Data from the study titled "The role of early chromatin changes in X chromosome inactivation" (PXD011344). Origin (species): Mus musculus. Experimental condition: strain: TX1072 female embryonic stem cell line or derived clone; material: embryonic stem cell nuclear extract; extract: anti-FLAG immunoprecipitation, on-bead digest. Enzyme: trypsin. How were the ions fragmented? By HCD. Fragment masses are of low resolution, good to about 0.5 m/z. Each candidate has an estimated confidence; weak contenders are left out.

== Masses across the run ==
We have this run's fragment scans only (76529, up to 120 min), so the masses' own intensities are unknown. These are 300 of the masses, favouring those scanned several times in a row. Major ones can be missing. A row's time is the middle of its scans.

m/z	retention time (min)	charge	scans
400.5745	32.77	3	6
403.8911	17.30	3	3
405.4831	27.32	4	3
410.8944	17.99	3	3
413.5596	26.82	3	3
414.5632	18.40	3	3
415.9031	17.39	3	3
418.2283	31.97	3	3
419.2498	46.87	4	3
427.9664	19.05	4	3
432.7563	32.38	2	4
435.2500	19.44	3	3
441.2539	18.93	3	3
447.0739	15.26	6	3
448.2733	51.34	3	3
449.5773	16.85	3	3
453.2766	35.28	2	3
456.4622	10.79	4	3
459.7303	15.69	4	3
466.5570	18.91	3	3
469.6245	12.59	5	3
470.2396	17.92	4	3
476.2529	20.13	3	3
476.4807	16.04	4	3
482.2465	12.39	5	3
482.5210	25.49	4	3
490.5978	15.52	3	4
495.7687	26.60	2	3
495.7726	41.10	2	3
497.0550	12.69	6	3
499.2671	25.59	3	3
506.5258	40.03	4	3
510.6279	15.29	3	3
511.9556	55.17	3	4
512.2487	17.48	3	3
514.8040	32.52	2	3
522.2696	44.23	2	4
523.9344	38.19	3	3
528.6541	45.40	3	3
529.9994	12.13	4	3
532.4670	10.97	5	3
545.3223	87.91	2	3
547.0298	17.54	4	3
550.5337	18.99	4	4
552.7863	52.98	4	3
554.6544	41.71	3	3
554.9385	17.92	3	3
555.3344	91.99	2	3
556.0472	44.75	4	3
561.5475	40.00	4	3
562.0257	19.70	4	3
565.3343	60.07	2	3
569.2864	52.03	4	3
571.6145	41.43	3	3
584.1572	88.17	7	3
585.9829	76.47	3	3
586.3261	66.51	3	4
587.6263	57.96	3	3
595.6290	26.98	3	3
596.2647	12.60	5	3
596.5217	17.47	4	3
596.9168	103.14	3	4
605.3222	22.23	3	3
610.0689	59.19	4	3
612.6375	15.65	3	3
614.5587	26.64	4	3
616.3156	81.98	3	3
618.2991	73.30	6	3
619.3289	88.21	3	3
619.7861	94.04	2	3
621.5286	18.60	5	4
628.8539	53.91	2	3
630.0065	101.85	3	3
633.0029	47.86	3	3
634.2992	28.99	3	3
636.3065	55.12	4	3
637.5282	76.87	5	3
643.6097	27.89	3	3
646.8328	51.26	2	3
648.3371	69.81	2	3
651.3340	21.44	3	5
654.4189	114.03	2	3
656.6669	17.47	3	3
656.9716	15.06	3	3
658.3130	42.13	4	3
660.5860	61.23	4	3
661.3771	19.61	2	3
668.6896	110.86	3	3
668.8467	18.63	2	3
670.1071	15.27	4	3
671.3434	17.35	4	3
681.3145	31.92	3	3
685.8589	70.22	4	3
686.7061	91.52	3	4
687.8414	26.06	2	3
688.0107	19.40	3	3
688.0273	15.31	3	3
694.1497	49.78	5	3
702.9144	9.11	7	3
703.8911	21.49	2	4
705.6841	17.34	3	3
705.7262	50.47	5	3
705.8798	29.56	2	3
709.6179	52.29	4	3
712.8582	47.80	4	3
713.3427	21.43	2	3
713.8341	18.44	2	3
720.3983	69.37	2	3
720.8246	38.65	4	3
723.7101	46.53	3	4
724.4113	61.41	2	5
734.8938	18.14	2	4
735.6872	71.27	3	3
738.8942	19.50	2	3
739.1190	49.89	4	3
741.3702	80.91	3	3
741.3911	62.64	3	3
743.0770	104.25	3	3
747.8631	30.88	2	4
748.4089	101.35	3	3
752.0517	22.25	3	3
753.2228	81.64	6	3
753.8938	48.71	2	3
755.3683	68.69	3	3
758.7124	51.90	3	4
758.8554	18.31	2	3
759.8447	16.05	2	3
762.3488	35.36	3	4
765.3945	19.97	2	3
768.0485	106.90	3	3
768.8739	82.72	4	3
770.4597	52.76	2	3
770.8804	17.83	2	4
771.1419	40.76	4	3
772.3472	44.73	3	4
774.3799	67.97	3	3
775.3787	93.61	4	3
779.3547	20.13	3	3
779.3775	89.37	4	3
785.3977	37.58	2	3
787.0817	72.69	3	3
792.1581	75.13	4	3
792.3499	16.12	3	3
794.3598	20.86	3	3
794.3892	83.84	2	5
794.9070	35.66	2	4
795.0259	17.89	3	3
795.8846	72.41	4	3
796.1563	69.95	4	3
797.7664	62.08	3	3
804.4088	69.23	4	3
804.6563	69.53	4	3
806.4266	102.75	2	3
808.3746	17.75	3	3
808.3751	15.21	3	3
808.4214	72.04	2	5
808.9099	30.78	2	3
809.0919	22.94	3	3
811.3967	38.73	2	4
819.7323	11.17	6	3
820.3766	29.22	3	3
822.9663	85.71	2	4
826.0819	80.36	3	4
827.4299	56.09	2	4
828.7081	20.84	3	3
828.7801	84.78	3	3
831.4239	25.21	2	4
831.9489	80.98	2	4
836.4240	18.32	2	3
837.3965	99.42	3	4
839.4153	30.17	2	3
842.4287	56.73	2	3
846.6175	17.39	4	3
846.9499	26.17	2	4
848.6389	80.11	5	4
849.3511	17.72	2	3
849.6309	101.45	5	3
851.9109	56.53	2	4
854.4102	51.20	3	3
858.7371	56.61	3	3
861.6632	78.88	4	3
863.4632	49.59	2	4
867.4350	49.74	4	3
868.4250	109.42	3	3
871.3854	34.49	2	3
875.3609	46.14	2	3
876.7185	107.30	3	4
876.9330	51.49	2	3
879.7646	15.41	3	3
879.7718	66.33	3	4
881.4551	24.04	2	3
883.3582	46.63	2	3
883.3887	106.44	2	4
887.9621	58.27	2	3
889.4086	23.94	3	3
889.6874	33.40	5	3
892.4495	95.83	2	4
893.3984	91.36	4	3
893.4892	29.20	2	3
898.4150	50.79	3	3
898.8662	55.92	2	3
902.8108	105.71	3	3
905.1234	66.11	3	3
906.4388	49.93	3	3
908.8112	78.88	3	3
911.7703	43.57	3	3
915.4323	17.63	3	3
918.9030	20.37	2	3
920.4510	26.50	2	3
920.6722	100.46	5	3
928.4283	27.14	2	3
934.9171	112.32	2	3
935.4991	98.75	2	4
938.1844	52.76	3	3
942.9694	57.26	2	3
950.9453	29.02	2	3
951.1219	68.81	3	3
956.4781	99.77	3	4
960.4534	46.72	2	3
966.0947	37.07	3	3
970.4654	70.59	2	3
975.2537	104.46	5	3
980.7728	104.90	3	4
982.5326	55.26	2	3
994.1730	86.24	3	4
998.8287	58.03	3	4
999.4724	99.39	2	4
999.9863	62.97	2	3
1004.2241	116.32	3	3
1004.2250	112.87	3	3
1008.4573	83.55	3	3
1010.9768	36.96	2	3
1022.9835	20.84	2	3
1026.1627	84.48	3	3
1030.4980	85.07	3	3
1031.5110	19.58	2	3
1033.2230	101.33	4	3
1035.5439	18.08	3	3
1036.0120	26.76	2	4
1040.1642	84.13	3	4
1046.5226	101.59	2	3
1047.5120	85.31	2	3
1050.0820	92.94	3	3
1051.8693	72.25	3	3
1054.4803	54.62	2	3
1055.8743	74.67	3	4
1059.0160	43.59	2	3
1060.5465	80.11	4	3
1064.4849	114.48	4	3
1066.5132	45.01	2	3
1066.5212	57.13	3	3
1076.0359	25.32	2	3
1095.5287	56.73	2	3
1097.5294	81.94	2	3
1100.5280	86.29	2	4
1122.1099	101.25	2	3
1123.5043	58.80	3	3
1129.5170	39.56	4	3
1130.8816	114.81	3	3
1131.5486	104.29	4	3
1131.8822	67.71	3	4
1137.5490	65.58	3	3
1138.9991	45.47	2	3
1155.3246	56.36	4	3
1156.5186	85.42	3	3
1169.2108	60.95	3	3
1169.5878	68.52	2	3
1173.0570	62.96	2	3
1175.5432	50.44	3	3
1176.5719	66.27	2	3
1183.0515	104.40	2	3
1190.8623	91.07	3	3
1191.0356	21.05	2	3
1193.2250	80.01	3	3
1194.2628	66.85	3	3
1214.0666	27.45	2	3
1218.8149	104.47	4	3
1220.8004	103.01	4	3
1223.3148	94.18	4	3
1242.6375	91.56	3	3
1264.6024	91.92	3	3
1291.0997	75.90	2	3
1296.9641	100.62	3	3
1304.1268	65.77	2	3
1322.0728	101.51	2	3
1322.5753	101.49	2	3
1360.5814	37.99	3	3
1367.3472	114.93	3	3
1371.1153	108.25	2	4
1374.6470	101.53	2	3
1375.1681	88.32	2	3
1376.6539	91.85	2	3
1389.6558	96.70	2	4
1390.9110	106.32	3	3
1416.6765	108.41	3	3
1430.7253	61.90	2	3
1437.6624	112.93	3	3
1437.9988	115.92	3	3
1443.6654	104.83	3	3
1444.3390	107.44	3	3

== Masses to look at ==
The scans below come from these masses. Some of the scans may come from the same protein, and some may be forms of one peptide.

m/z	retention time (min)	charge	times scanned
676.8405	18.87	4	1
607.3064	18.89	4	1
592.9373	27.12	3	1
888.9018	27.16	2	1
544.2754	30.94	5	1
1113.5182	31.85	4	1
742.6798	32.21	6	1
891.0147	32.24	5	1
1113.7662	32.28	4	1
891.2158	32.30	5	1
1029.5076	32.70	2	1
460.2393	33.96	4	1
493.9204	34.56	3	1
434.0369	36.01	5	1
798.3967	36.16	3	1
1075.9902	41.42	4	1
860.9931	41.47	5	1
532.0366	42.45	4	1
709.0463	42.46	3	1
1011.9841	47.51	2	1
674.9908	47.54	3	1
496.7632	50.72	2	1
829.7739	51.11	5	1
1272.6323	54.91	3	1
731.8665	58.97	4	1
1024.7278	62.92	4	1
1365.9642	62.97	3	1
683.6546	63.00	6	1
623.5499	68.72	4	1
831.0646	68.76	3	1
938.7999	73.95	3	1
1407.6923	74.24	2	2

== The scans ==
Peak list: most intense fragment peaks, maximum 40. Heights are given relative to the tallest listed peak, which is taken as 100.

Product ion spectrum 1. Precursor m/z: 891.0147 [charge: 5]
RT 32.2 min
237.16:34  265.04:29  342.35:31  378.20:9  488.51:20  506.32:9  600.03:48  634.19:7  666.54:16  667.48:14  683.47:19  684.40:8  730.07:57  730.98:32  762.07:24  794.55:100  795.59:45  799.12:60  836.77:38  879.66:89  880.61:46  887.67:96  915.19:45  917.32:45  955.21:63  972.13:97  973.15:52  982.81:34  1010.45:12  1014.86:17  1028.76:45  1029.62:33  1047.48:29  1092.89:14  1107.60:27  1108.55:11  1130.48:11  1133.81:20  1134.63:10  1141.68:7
Peak labels:
683.47 y6
342.35 y6++
1141.68 y32+++
265.04 b2
378.20 b3
506.32 b4
634.19 b5
1130.48 b9
762.07 b13++
836.77 b21+++
917.32 b24+++
237.16 a2
955.21 b16++ or b25+++
1133.81 b19++ or b31+++
887.67 precursor-H2O^5
684.40 y6 M+1
Sequences that fit:
1) TYLQQHEETPASHEKEGYHQLNAGIEGCCSGIQEPPRASR (0.90)
Protein: Protein Shroom2 (Shroom2, A2ALU4)

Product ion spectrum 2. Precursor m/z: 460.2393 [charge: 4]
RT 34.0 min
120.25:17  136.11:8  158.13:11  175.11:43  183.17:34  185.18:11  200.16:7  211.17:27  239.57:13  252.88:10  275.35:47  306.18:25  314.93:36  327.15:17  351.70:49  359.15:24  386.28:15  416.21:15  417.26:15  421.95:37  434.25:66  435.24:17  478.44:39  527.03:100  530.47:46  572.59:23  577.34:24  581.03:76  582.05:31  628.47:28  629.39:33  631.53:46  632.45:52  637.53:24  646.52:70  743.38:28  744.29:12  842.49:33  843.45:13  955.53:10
Peak labels:
175.11 y1
306.18 y2
434.25 y3
530.47 y8++
581.03 y9++
631.53 y10++
359.15 b3
577.34 b5
646.52 b11++
158.13 y1-NH3
416.21 y3-H2O
637.53 b11-H2O++
120.25 imm F
435.24 y3 M+1
Sequences that fit:
1) SDRFATTLRNEIQMR (0.99)
Protein: Protein Shroom2 (Shroom2, A2ALU4)

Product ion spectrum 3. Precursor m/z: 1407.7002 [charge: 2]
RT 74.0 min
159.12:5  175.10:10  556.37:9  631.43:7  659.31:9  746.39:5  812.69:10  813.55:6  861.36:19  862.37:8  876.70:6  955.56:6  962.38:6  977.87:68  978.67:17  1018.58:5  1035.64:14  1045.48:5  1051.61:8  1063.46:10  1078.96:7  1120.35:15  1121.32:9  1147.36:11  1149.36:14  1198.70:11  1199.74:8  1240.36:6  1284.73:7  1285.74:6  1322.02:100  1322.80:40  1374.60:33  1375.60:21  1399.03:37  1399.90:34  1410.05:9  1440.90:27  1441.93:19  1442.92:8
Peak labels:
175.10 y1
556.37 y5
1035.64 y9
1198.70 y10
1440.90 y12
876.70 y15++
977.87 y17++
1078.96 y19++
1147.36 y20++
1240.36 y21++
1322.02 y22++
659.31 b5
746.39 b6
861.36 b7
962.38 b8
1063.46 b9
1374.60 b12
1018.58 y9-NH3
1045.48 b9-H2O
631.43 a5
1399.03 precursor-H2O++
159.12 imm W
862.37 b7 M+1
1199.74 y10 M+1
1375.60 b12 M+1
1441.93 y12 M+1
Sequences that fit:
1) GDYWHSDTTPVDLEYPLLRPVGQR (0.99)
Protein: Protein Shroom2 (Shroom2, A2ALU4)

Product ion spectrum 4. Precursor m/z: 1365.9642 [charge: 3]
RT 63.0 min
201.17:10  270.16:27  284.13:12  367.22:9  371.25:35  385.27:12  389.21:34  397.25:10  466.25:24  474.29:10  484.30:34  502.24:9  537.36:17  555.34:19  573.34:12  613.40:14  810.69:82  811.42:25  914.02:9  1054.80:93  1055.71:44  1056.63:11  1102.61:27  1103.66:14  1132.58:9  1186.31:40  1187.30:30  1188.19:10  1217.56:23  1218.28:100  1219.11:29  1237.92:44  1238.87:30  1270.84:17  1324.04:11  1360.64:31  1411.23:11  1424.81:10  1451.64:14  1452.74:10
Peak labels:
397.25 y3
1102.61 y9
810.69 y14++
1237.92 y22++
1324.04 y24++
389.21 b4
502.24 b5
573.34 b6
270.16 b3-H2O
371.25 b4-H2O
484.30 b5-H2O
555.34 b6-H2O
474.29 a5
1103.66 y9 M+1
Sequences that fit:
1) STVTLAGDSEAEDCAGDWRADVGAVPEGSFPSTYKEHLK (0.60)
Protein: Protein Shroom2 (Shroom2, A2ALU4), if the peptide is right

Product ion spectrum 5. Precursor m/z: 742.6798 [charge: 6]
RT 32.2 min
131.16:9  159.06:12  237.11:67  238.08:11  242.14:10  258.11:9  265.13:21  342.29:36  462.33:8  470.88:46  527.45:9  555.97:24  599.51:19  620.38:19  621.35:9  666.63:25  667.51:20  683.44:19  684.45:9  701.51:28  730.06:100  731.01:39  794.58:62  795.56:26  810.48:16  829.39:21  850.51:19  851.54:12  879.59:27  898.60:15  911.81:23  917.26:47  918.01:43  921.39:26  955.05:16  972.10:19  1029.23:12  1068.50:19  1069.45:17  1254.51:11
The same neutral mass as scan 1, at another charge and at about the same time. Shared peaks include that scan's b2, b24+++, y6 and y6++.
Peak labels:
683.44 y6
342.29 y6++
470.88 y8++
527.45 y9++
555.97 y10++
599.51 y11++
265.13 b2
1254.51 b21++
917.26 b24+++
237.11 a2
955.05 b16++ or b25+++
1029.23 b8 or y20++
684.45 y6 M+1
Sequences that fit:
1) TYLQQHEETPASHEKEGYHQLNAGIEGCCSGIQEPPRASR (0.90)
Protein: Protein Shroom2 (Shroom2, A2ALU4)

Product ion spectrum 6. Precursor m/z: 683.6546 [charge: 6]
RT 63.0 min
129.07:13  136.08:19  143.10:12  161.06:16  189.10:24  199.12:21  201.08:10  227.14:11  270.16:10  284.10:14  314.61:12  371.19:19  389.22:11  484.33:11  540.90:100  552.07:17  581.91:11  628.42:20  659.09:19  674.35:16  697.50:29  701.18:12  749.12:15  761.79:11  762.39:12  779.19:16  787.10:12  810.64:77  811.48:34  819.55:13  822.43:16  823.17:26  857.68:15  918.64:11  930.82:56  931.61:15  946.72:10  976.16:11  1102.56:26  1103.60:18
Peak labels:
199.12 y3++
918.64 y7
1102.56 y9
552.07 y9++
697.50 y12++
761.79 y13++
810.64 y14++
189.10 b2
389.22 b4
129.07 y1-H2O
270.16 b3-H2O
371.19 b4-H2O
484.33 b5-H2O
161.06 a2
136.08 imm Y
1103.60 y9 M+1
Sequences that fit:
1) STVTLAGDSEAEDCAGDWRADVGAVPEGSFPSTYKEHLK isolated at M+1 (0.60)
Protein: Protein Shroom2 (Shroom2, A2ALU4), if the peptide is right

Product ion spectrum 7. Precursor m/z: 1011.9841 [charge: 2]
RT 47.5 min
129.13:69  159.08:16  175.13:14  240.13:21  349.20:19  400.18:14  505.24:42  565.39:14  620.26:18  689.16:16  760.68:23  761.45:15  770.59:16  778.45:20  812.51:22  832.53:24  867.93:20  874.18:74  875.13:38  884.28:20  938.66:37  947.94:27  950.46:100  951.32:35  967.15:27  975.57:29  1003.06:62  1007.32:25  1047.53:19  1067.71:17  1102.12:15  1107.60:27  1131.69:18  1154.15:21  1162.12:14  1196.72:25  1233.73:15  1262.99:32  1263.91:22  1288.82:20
Peak labels:
175.13 y1
505.24 y5
620.26 y6
832.53 y8
1107.60 y10
812.51 y15++
159.08 b2
400.18 b4
1003.06 precursor-H2O++
Sequences that fit:
1) TGLQCPSNDFKLVDGESGR (0.90)
Protein: Protein Shroom2 (Shroom2, A2ALU4)

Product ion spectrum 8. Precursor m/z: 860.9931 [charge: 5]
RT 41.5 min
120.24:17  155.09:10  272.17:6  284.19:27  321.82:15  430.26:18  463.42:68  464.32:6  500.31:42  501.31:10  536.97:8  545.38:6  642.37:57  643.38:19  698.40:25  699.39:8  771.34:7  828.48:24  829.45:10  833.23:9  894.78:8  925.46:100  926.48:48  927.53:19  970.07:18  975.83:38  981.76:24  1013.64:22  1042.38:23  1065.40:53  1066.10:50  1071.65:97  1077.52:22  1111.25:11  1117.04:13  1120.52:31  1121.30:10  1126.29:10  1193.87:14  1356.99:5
Peak labels:
430.26 y4
545.38 y5
642.37 y6
321.82 y6++
771.34 y7
828.48 y8
925.46 y9
463.42 y9++
536.97 y10++
500.31 b4
698.40 b6
1193.87 b21++
1077.52 b30+++
1126.29 b31+++
981.76 y28+++ or b27+++
120.24 imm F
501.31 b4 M+1
643.38 y6 M+1
699.39 b6 M+1
829.45 y8 M+1
926.48 y9 M+1
Sequences that fit:
1) RDLDPTPADQYSGPSEHRTFDHSASSSLSSFPGEPDSAPR (0.90)
Protein: Protein Shroom2 (Shroom2, A2ALU4)

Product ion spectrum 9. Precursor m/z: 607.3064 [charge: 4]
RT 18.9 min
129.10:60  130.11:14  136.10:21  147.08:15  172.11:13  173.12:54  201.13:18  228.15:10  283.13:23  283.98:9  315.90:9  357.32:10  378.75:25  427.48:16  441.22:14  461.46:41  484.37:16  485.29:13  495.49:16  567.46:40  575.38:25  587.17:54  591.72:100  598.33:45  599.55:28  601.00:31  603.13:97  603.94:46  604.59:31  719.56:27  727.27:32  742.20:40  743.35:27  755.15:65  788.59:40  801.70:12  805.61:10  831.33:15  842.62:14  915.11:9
Peak labels:
147.08 y1
842.62 y15++
315.90 b5++
441.22 b7++
591.72 b10++
129.10 y1-H2O
484.37 b8++ or y5-H2O
603.13 precursor-H2O++++
Sequences that fit:
1) QRTPM[Oxidation]LHSLTQDGTWRPGNSK (0.90)
Protein: Protein Shroom2 (Shroom2, A2ALU4)

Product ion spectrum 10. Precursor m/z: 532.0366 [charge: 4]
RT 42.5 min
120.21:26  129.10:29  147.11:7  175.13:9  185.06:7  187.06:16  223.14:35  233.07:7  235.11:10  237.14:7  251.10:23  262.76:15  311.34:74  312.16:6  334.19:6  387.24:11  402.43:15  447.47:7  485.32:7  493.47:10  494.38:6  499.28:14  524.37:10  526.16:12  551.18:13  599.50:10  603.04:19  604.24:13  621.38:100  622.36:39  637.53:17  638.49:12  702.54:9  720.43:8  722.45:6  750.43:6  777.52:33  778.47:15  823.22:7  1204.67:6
Peak labels:
175.13 y1
387.24 y3
524.37 y4
262.76 y4++
621.38 y5
311.34 y5++
720.43 y6
777.52 y7
1204.67 y12
603.04 y12++
402.43 y12+++
702.54 y14++
823.22 y17++
251.10 b2
722.45 b7
233.07 b2-H2O
223.14 a2
622.36 y5 M+1
778.47 y7 M+1
Sequences that fit:
1) FCETGLAKAPSSGVGVPHVLR (0.99)
Protein: Protein Shroom2 (Shroom2, A2ALU4)

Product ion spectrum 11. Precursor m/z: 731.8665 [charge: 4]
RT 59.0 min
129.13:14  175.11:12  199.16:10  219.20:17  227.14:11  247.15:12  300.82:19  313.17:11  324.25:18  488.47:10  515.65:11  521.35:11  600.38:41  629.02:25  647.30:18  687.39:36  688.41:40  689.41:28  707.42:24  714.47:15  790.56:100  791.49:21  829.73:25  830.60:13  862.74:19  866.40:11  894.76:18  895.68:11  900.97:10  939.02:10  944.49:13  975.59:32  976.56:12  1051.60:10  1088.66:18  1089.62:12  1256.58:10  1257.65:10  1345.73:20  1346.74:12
Peak labels:
175.11 y1
600.38 y5
300.82 y5++
714.47 y6
944.49 y8
1256.58 y11
629.02 y11++
790.56 y14++
247.15 b4++
707.42 b6
488.47 b10++
1088.66 b11
1345.73 b13
975.59 b10 or y17++
1089.62 b11 M+1
1257.65 y11 M+1
1346.74 b13 M+1
Sequences that fit:
1) ELLHITPGGGLQEPPEPSQDDNPTQVR (0.90)
Protein: Protein Shroom2 (Shroom2, A2ALU4)

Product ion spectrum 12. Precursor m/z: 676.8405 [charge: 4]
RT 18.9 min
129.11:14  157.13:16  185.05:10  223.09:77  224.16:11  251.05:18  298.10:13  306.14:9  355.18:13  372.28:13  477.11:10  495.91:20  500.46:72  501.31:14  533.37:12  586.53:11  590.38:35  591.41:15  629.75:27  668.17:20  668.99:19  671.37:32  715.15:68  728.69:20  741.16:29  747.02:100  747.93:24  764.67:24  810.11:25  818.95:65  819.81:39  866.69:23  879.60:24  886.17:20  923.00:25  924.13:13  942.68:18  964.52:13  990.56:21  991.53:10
Peak labels:
500.46 y8++
586.53 y10++
715.15 y13++
477.11 y13+++
764.67 y14++
886.17 y16++
942.68 y17++
671.37 y18+++
747.02 y20+++
818.95 y22+++
251.05 b2
157.13 y1-H2O
223.09 a2
629.75 y11++ or b11-H2O++
Sequences that fit:
1) SYSEPEKINEVGLSGDHRPHPTVR (0.90)
Protein: Protein Shroom2 (Shroom2, A2ALU4)

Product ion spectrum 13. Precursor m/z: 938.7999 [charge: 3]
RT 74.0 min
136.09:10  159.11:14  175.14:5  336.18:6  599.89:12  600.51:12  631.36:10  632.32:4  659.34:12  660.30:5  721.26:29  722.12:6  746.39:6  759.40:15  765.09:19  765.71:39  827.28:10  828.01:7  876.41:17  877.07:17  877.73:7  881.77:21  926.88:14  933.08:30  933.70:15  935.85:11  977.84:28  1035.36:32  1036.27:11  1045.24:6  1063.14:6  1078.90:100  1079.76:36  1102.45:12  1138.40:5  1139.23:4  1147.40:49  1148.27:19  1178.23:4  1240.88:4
Same neutral mass as scan 3, at another charge and at about the same time. The peaks in common include that scan's b5, b6, y1, y15++, y17++, y19++ and y20++.
Peak labels:
175.14 y1
599.89 y10++
721.26 y12++
828.01 y14++
876.41 y15++
926.88 y16++
977.84 y17++
1078.90 y19++
1147.40 y20++
765.09 y20+++
827.28 y21+++
336.18 b3
659.34 b5
746.39 b6
631.36 a5
759.40 y20-H2O+++ or y20-NH3+++
881.77 y22+++ or b15-H2O++
1035.36 y18++ or y9
933.08 precursor-H2O+++
136.09 imm Y
159.11 imm W
660.30 b5 M+1
Sequences that fit:
1) GDYWHSDTTPVDLEYPLLRPVGQR (0.99)
Protein: Protein Shroom2 (Shroom2, A2ALU4)

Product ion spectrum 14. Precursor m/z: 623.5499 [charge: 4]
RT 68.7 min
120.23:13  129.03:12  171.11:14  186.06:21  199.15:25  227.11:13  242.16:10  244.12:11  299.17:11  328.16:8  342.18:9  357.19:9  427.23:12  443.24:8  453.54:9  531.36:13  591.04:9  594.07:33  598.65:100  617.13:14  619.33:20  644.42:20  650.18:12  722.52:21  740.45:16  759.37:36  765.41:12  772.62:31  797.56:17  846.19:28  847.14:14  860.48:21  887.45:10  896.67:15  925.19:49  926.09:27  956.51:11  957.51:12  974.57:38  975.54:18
Peak labels:
740.45 y6
887.45 y7
453.54 y10+++
772.62 y12++
846.19 y13++
896.67 y14++
925.19 y15++
617.13 y15+++
974.57 y16++
650.18 y16+++
765.41 y19+++
797.56 y20+++
199.15 b2
328.16 b3
443.24 b4
129.03 y1-H2O
171.11 a2
619.33 precursor-H2O++++
120.23 imm F
Sequences that fit:
1) TPEDTVGTFADRWKFFEETSK (0.99)
Protein: Protein Shroom2 (Shroom2, A2ALU4)

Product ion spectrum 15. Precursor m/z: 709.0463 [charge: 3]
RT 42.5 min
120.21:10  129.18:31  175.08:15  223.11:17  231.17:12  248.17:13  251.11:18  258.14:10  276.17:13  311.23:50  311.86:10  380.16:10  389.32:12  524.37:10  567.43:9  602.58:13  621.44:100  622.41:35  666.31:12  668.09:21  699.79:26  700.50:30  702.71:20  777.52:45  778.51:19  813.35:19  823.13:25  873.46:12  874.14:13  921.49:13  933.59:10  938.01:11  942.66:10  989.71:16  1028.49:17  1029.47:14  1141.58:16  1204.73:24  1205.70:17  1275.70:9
The same neutral mass as scan 10, in a different charge state and at about the same time. Shared peaks include scan 10's y1, y4, y5, y5++, y7, y12, y14++ and y17++.
Peak labels:
175.08 y1
524.37 y4
621.44 y5
311.23 y5++
777.52 y7
389.32 y7++
933.59 y9
1204.73 y12
1275.70 y13
702.71 y14++
823.13 y17++
873.46 y18++
938.01 y19++
989.71 y20++
251.11 b2
380.16 b3
921.49 b9
223.11 a2
120.21 imm F
622.41 y5 M+1
778.51 y7 M+1
1205.70 y12 M+1
Sequences that fit:
1) FCETGLAKAPSSGVGVPHVLR (0.99)
Protein: Protein Shroom2 (Shroom2, A2ALU4)

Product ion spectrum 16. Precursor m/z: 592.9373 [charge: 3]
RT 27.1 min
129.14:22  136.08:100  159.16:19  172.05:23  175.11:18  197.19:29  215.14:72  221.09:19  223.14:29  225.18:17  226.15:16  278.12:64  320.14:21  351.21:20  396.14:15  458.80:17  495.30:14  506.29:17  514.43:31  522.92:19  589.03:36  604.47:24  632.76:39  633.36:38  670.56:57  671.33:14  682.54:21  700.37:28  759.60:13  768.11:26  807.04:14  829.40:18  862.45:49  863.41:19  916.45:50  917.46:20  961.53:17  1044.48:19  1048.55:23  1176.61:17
Peak labels:
175.11 y1
278.12 y2
197.19 y3++
506.29 y4
700.37 y6
829.40 y7
916.45 y8
458.80 y8++
1044.48 y9
522.92 y9++
604.47 y10++
632.76 y11++
682.54 y12++
768.11 y14++
225.18 b2-H2O
396.14 b4-H2O
495.30 b5-H2O
215.14 a2
136.08 imm Y
917.46 y8 M+1
Sequences that fit:
1) EIGNVGYQSEGHLDCR (0.99)
Protein: Protein Shroom2 (Shroom2, A2ALU4)

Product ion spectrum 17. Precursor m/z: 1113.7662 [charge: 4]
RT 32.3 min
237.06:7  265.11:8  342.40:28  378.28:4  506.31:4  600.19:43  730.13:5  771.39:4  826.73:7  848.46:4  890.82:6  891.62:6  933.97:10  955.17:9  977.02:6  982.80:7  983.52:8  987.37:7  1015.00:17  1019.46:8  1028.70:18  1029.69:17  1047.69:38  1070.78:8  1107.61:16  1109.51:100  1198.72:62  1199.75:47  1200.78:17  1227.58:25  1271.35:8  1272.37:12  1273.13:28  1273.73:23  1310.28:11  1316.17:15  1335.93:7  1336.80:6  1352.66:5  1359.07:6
Peak labels:
342.40 y6++
1272.37 y24++
848.46 y24+++
265.11 b2
378.28 b3
506.31 b4
771.39 b6
1227.58 b10
826.73 b14++
983.52 b17++
237.06 a2
955.17 b16++ or b25+++
1310.28 y36-H2O+++ or y36-NH3+++
Sequences that fit:
1) TYLQQHEETPASHEKEGYHQLNAGIEGCCSGIQEPPRASR isolated at M+1 (0.30)
2) TYLQQHEETPASHEKEGYHQLNAGIEGCCSGIQ[Deamidated]EPPRASR (0.15)
3) TYLQQHEETPASHEKEGYHQ[Deamidated]LNAGIEGCCSGIQEPPRASR (0.10)
4) TYLQQHEETPASHEKEGYHQLN[Deamidated]AGIEGCCSGIQEPPRASR (0.10)
Protein: Protein Shroom2 (Shroom2, A2ALU4), if the peptide is right

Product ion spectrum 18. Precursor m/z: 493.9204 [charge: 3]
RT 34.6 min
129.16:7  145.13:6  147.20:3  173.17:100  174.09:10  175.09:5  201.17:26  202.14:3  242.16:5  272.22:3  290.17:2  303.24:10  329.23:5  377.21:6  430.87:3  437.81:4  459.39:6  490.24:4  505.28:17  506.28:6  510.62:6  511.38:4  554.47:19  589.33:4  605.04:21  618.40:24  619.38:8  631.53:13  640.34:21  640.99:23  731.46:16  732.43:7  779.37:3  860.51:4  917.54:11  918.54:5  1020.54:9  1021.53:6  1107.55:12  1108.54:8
Peak labels:
147.20 y1
303.24 y2
505.28 y4
618.40 y5
731.46 y6
860.51 y7
430.87 y7++
917.54 y8
459.39 y8++
1020.54 y9
1107.55 y10
554.47 y10++
605.04 y11++
640.34 y12++
201.17 b2
272.22 b3
589.33 b12++
129.16 y1-H2O
631.53 y12-H2O++
173.17 a2
506.28 y4 M+1
619.38 y5 M+1
732.43 y6 M+1
918.54 y8 M+1
1021.53 y9 M+1
1108.54 y10 M+1
Sequences that fit:
1) SLATSCGEILSDRK (0.99)
Protein: Protein Shroom2 (Shroom2, A2ALU4)

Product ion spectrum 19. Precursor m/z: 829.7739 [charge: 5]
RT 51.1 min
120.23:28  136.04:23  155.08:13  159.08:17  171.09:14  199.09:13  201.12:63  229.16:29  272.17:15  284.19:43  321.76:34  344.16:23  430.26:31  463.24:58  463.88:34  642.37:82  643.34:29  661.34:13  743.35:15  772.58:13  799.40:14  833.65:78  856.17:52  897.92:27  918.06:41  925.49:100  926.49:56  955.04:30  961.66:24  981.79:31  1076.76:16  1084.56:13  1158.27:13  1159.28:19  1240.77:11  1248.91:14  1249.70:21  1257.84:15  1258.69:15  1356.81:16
Compared with scan 8, the neutral mass is about 156.10 Da lighter. The peaks in common include scan 8's y4, y6, y6++, y9 and y9++. Shifted by that mass: scan 8's b4 to 344.16 (b3 here).
Peak labels:
272.17 y2
430.26 y4
642.37 y6
321.76 y6++
925.49 y9
463.24 y9++
981.79 y28+++
229.16 b2
344.16 b3
856.17 b16++
201.12 a2
120.23 imm F
136.04 imm Y
643.34 y6 M+1
926.49 y9 M+1
Sequences that fit:
1) DLDPTPADQYSGPSEHRTFDHSASSSLSSFPGEPDSAPR (0.60)
Protein: Protein Shroom2 (Shroom2, A2ALU4), if the peptide is right

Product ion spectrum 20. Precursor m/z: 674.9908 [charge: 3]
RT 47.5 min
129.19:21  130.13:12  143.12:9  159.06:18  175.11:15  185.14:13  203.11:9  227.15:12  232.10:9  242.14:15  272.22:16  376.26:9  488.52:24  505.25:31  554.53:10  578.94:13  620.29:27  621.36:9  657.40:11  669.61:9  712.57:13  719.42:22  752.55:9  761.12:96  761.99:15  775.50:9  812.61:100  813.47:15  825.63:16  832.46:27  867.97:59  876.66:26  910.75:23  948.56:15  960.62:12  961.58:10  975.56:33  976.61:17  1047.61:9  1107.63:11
Same neutral mass as scan 7, in a different charge state and at about the same time. The peaks in common include scan 7's b2, y1, y5, y6, y8, y10 and y15++.
Peak labels:
175.11 y1
232.10 y2
505.25 y5
620.29 y6
719.42 y7
832.46 y8
960.62 y9
1107.63 y10
554.53 y10++
712.57 y13++
761.12 y14++
812.61 y15++
876.66 y16++
159.06 b2
272.22 b3
621.36 y6 M+1
Sequences that fit:
1) TGLQCPSNDFKLVDGESGR (0.99)
Protein: Protein Shroom2 (Shroom2, A2ALU4)

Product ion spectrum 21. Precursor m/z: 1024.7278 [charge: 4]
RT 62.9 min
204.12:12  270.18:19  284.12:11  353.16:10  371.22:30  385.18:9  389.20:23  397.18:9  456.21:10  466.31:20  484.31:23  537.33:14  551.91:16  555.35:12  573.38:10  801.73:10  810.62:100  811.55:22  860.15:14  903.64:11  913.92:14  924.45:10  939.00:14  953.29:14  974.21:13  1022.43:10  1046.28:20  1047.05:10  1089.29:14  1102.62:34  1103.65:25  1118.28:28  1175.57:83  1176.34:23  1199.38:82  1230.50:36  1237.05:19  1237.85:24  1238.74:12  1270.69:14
Peak labels:
397.18 y3
1102.62 y9
551.91 y9++
810.62 y14++
860.15 y15++
1237.85 y22++
1175.57 y33+++
389.20 b4
573.38 b6
270.18 b3-H2O
371.22 b4-H2O
484.31 b5-H2O
555.35 b6-H2O
1103.65 y9 M+1
Sequences that fit:
1) STVTLAGDSEAEDCAGDWRADVGAVPEGSFPSTYKEHLK (0.90)
Protein: Protein Shroom2 (Shroom2, A2ALU4)

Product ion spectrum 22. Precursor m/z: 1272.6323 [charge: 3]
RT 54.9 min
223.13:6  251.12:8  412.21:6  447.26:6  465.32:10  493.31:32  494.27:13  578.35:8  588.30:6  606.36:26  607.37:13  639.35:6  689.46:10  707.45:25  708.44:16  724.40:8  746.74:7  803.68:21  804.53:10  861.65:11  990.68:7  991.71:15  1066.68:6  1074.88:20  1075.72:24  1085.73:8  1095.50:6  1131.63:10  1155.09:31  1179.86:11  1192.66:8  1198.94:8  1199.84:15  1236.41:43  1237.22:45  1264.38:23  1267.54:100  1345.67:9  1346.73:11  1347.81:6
Relative to scan 11, the neutral mass is about 891.44 Da heavier. Recurring here: scan 11's b6 and b13. Moved by the same mass, divided by the ion's charge: that scan's y1 to 1066.68 (y9 here), y5++ to 746.74 (y13++ here), y11++ to 1074.88 (y19++ here), y14++ to 1236.41 (y22++ here).
Peak labels:
412.21 y3
724.40 y7
1066.68 y9
746.74 y13++
803.68 y14++
1074.88 y19++
1236.41 y22++
493.31 b4
606.36 b5
707.45 b6
1345.67 b13
588.30 b5-H2O
689.46 b6-H2O
578.35 a5
465.32 y4-H2O or a4
861.65 b8 or y23-H2O+++
494.27 b4 M+1
607.37 b5 M+1
Sequences that fit:
1) ELLHITPGGGLQEPPEPSQDDNPTQVRWPGSAHQK (0.90)
Protein: Protein Shroom2 (Shroom2, A2ALU4)

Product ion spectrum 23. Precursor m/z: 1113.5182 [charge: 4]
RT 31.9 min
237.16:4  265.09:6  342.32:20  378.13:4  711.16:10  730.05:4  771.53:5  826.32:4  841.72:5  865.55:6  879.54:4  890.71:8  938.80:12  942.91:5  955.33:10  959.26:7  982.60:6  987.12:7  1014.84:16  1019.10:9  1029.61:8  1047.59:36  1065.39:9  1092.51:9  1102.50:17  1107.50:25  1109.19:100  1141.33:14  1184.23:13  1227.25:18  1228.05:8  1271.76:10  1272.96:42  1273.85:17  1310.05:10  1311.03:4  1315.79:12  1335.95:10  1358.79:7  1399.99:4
The same neutral mass as scan 1, at another charge and at about the same time. The peaks in common include that scan's b2, b3 and y6++.
Peak labels:
342.32 y6++
1358.79 y37+++
265.09 b2
378.13 b3
771.53 b6
890.71 b15++
1065.39 b18++
237.16 a2
1029.61 b8 or y20++
1109.19 precursor-H2O++++
Sequences that fit:
1) TYLQQHEETPASHEKEGYHQLNAGIEGCCSGIQEPPRASR (0.90)
Protein: Protein Shroom2 (Shroom2, A2ALU4)

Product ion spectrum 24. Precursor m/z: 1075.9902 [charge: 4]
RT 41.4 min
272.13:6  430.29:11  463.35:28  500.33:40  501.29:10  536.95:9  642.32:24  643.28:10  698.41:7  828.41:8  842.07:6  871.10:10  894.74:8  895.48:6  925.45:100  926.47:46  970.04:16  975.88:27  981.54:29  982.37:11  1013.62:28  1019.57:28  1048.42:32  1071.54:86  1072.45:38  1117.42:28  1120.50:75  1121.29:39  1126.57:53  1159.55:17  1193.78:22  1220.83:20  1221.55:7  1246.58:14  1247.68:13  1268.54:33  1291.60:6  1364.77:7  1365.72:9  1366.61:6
Same neutral mass as scan 8, in a different charge state and at about the same time. The peaks in common include that scan's b21++, b31+++, y4, y6, y8, y9, y9++ and y10++.
Peak labels:
430.29 y4
642.32 y6
828.41 y8
925.45 y9
463.35 y9++
536.95 y10++
1159.55 y11
1246.58 y12
500.33 b4
698.41 b6
1193.78 b21++
842.07 b22+++
871.10 b23+++
1048.42 b29+++
1126.57 b31+++
1220.83 b34+++
1291.60 b36+++
1071.54 precursor-H2O++++
501.29 b4 M+1
643.28 y6 M+1
926.47 y9 M+1
1247.68 y12 M+1
Sequences that fit:
1) RDLDPTPADQYSGPSEHRTFDHSASSSLSSFPGEPDSAPR (0.90)
Protein: Protein Shroom2 (Shroom2, A2ALU4)

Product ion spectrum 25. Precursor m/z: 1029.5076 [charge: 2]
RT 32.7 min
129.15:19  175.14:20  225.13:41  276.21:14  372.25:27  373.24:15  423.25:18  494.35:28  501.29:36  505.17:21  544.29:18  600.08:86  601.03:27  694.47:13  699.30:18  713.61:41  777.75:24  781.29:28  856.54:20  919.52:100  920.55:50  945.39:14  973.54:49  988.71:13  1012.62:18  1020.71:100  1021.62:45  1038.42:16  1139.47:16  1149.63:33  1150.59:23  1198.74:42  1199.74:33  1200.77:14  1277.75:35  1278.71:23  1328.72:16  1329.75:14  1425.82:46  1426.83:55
Peak labels:
175.14 y1
276.21 y2
373.24 y3
501.29 y4
856.54 y8
1328.72 y12
1425.82 y13
713.61 y13++
777.75 y14++
505.17 b5
544.29 b10++
372.25 b4-H2O
1020.71 precursor-H2O++
1329.75 y12 M+1
Sequences that fit:
1) DCGNDKPPLFDAQVGKPTR (0.99)
Protein: Protein Shroom2 (Shroom2, A2ALU4)

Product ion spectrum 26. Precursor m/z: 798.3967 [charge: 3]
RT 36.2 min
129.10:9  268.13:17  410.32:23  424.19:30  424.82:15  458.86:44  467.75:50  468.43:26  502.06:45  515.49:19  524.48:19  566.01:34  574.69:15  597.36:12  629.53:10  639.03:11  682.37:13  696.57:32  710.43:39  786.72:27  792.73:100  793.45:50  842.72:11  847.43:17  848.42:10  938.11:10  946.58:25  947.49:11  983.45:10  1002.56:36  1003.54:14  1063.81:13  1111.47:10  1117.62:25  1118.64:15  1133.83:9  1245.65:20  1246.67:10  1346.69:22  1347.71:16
Peak labels:
1002.56 y9
502.06 y9++
1117.62 y10
1245.65 y11
1346.69 y12
842.72 y15++
1063.81 y19++
268.13 b2
597.36 b5
710.43 b6
847.43 b7
424.19 b7++
467.75 b8++
524.48 b9++
574.69 b10++
639.03 b11++
696.57 b12++
946.58 b16++
129.10 y1-H2O
566.01 b10-H2O++
682.37 a6
792.73 precursor-H2O+++
848.42 b7 M+1
1003.54 y9 M+1
1118.64 y10 M+1
1246.67 y11 M+1
1347.71 y12 M+1
Sequences that fit:
1) [Gln->pyro-Glu]-QRTPMLHSLTQDGTWRPGNSK (0.99)
Protein: Protein Shroom2 (Shroom2, A2ALU4)

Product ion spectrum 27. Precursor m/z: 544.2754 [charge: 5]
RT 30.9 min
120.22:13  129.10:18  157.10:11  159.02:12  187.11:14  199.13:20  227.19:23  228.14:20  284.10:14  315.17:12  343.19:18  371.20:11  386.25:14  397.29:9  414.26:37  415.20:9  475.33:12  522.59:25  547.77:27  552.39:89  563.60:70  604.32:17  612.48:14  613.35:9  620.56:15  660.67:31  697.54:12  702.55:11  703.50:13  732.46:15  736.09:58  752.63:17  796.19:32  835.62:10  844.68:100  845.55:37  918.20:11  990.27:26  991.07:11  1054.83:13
Peak labels:
475.33 y4
604.32 y5
732.46 y6
845.55 y7
620.56 y10++
752.63 y12++
796.19 y13++
844.68 y14++
563.60 y14+++
918.20 y15++
612.48 y15+++
990.27 y17++
660.67 y17+++
1054.83 y18++
703.50 y18+++
736.09 y19+++
187.11 b2
343.19 b4
414.26 b5
157.10 y1-H2O
835.62 y14-H2O++
159.02 a2
315.17 a4
386.25 y3-H2O or a5
120.22 imm F
415.20 b5 M+1
Sequences that fit:
1) ADVGAVPEGSFPSTYKEHLKEAQTR (0.99)
Protein: Protein Shroom2 (Shroom2, A2ALU4)

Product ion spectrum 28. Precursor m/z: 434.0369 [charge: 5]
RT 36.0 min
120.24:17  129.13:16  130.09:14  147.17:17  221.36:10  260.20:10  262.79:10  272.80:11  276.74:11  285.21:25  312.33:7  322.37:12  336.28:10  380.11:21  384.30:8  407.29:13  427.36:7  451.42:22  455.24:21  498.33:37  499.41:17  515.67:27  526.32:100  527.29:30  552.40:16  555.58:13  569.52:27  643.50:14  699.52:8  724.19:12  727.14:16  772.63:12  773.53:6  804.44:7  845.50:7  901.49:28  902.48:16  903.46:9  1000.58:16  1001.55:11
Peak labels:
147.17 y1
260.20 y2
407.29 y3
272.80 y4++
643.50 y5
322.37 y5++
845.50 y7
724.19 y12++
772.63 y13++
129.13 b2
285.21 b3
526.32 b6
312.33 b7++
498.33 a6
120.24 imm F
Sequences that fit:
1) AGRPSGPPGRLQFSDVHFLK (0.99)
Protein: Protein Shroom2 (Shroom2, A2ALU4)

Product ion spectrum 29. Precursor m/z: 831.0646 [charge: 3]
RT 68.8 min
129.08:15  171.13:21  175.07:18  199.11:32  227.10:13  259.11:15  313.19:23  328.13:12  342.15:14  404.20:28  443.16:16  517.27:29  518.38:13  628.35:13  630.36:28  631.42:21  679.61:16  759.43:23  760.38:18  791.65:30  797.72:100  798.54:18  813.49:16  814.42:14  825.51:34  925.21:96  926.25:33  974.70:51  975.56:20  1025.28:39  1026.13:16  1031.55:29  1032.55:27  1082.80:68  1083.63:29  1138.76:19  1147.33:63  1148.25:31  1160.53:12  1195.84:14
Same neutral mass as scan 14, at another charge and at about the same time. Shared peaks include that scan's b2, b3, b4, y15++, y16++ and y20+++.
Peak labels:
679.61 y10++
925.21 y15++
974.70 y16++
1025.28 y17++
1082.80 y18++
1147.33 y19++
1195.84 y20++
797.72 y20+++
199.11 b2
328.13 b3
443.16 b4
129.08 y1-H2O
171.13 a2
Sequences that fit:
1) TPEDTVGTFADRWKFFEETSK (0.90)
Protein: Protein Shroom2 (Shroom2, A2ALU4)

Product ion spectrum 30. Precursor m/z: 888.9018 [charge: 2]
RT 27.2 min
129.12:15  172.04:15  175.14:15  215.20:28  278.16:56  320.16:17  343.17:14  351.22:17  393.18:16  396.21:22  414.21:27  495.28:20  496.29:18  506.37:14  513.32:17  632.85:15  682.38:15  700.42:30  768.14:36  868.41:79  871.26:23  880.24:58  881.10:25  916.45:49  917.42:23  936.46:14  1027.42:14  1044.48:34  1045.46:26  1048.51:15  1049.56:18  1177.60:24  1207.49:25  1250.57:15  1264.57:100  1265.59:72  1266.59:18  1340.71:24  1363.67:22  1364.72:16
Same neutral mass as scan 16, in a different charge state and at about the same time. Shared peaks include that scan's y1, y2, y4, y6, y8, y9, y11++ and y14++.
Peak labels:
175.14 y1
278.16 y2
393.18 y3
506.37 y4
700.42 y6
916.45 y8
1044.48 y9
1207.49 y10
1264.57 y11
632.85 y11++
1363.67 y12
768.14 y14++
414.21 b4
513.32 b5
1027.42 y9-NH3
396.21 b4-H2O
495.28 b5-H2O
215.20 a2
1049.56 a10
682.38 y6-H2O or y12++
880.24 precursor-H2O++
917.42 y8 M+1
1045.46 y9 M+1
1265.59 y11 M+1
1364.72 y12 M+1
Sequences that fit:
1) EIGNVGYQSEGHLDCR (0.99)
Protein: Protein Shroom2 (Shroom2, A2ALU4)

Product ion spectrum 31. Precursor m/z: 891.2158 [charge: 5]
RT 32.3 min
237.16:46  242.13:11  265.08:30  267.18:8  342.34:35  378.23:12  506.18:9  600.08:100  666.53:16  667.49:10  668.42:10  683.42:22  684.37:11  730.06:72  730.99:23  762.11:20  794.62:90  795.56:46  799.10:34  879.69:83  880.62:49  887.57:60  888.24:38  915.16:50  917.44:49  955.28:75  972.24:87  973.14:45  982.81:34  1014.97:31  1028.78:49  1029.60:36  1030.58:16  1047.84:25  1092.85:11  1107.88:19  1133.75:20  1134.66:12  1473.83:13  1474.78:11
Peak labels:
683.42 y6
342.34 y6++
1107.88 y31+++
265.08 b2
378.23 b3
506.18 b4
762.11 b13++
799.10 b20+++
917.44 b24+++
666.53 y6-NH3
237.16 a2
955.28 b16++ or b25+++
1133.75 b19++ or b31+++
887.57 precursor-H2O^5
684.37 y6 M+1
Sequences that fit:
1) TYLQQHEETPASHEKEGYHQLNAGIEGCCSGIQEPPRASR isolated at M+1 (0.45)
2) TYLQQ[Deamidated]HEETPASHEKEGYHQLNAGIEGCCSGIQEPPRASR (0.20)
3) TYLQ[Deamidated]QHEETPASHEKEGYHQLNAGIEGCCSGIQEPPRASR (0.15)
Protein: Protein Shroom2 (Shroom2, A2ALU4)

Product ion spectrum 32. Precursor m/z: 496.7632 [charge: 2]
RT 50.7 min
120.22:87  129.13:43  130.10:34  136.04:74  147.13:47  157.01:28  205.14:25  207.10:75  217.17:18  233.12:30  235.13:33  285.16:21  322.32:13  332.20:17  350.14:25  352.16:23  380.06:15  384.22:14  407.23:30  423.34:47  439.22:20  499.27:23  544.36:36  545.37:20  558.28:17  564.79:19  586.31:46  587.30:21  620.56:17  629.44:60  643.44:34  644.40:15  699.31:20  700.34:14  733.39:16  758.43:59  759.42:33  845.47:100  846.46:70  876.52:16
Relative to scan 28, the neutral mass is about 1173.64 Da lighter. Recurring here: scan 28's y1, y3, y5, y5++ and y7.
Peak labels:
147.13 y1
407.23 y3
544.36 y4
643.44 y5
322.32 y5++
758.43 y6
845.47 y7
423.34 y7++
235.13 b2
350.14 b3
586.31 b5
733.39 b6
129.13 y1-H2O
217.17 b2-H2O
332.20 b3-H2O
207.10 a2
558.28 a5
587.30 b5 M+1
644.40 y5 M+1
759.42 y6 M+1
Sequences that fit:
1) FSDVHFLK (0.99)
Protein: Protein Shroom2 (Shroom2, A2ALU4)

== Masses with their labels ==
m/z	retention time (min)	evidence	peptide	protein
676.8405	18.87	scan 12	SYSEPEKINEVGLSGDHRPHPTVR	Shroom2
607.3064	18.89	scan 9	QRTPM[Oxidation]LHSLTQDGTWRPGNSK	Shroom2
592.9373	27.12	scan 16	EIGNVGYQSEGHLDCR	Shroom2
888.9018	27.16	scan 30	EIGNVGYQSEGHLDCR	Shroom2
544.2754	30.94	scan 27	ADVGAVPEGSFPSTYKEHLKEAQTR	Shroom2
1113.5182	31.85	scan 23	TYLQQHEETPASHEKEGYHQLNAGIEGCCSGIQEPPRASR	Shroom2
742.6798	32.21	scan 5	TYLQQHEETPASHEKEGYHQLNAGIEGCCSGIQEPPRASR	Shroom2
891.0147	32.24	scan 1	TYLQQHEETPASHEKEGYHQLNAGIEGCCSGIQEPPRASR	Shroom2
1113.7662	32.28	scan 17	TYLQQHEETPASHEKEGYHQLNAGIEGCCSGIQEPPRASR isolated at M+1 (only a guess)	Shroom2, if the peptide is right
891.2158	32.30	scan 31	TYLQQHEETPASHEKEGYHQLNAGIEGCCSGIQEPPRASR isolated at M+1 (modification uncertain)	Shroom2
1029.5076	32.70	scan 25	DCGNDKPPLFDAQVGKPTR	Shroom2
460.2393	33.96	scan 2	SDRFATTLRNEIQMR	Shroom2
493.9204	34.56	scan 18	SLATSCGEILSDRK	Shroom2
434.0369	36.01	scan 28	AGRPSGPPGRLQFSDVHFLK	Shroom2
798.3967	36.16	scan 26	[Gln->pyro-Glu]-QRTPMLHSLTQDGTWRPGNSK	Shroom2
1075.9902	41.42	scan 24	RDLDPTPADQYSGPSEHRTFDHSASSSLSSFPGEPDSAPR	Shroom2
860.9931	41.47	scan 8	RDLDPTPADQYSGPSEHRTFDHSASSSLSSFPGEPDSAPR	Shroom2
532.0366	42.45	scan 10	FCETGLAKAPSSGVGVPHVLR	Shroom2
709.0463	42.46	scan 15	FCETGLAKAPSSGVGVPHVLR	Shroom2
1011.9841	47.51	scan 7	TGLQCPSNDFKLVDGESGR	Shroom2
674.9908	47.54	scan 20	TGLQCPSNDFKLVDGESGR	Shroom2
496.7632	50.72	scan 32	FSDVHFLK	Shroom2
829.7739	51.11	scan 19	DLDPTPADQYSGPSEHRTFDHSASSSLSSFPGEPDSAPR (uncertain)	Shroom2, if the peptide is right
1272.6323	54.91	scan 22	ELLHITPGGGLQEPPEPSQDDNPTQVRWPGSAHQK	Shroom2
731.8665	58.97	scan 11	ELLHITPGGGLQEPPEPSQDDNPTQVR	Shroom2
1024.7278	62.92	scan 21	STVTLAGDSEAEDCAGDWRADVGAVPEGSFPSTYKEHLK	Shroom2
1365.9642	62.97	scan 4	STVTLAGDSEAEDCAGDWRADVGAVPEGSFPSTYKEHLK (uncertain)	Shroom2, if the peptide is right
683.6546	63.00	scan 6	STVTLAGDSEAEDCAGDWRADVGAVPEGSFPSTYKEHLK isolated at M+1 (uncertain)	Shroom2, if the peptide is right
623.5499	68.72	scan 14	TPEDTVGTFADRWKFFEETSK	Shroom2
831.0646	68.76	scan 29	TPEDTVGTFADRWKFFEETSK	Shroom2
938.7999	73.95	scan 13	GDYWHSDTTPVDLEYPLLRPVGQR	Shroom2
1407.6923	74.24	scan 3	GDYWHSDTTPVDLEYPLLRPVGQR	Shroom2

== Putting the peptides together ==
- Scans 1, 2, 3, 5, 7, 8, 9, 10, 11, 12, 13, 14, 15, 16, 18, 20, 21, 22, 23, 24, 25, 26, 27, 28, 29, 30, 31 and 32: 18 peptides of Protein Shroom2 (Shroom2, A2ALU4). These scans cover residues 386-401, 409-428, 452-486, 515-578, 582-600, 604-643, 645-659, 668-711, 721-781, 796-840 and 881-894 of its 1481 residues. Scans 4, 6, 17 and 19 may belong here too.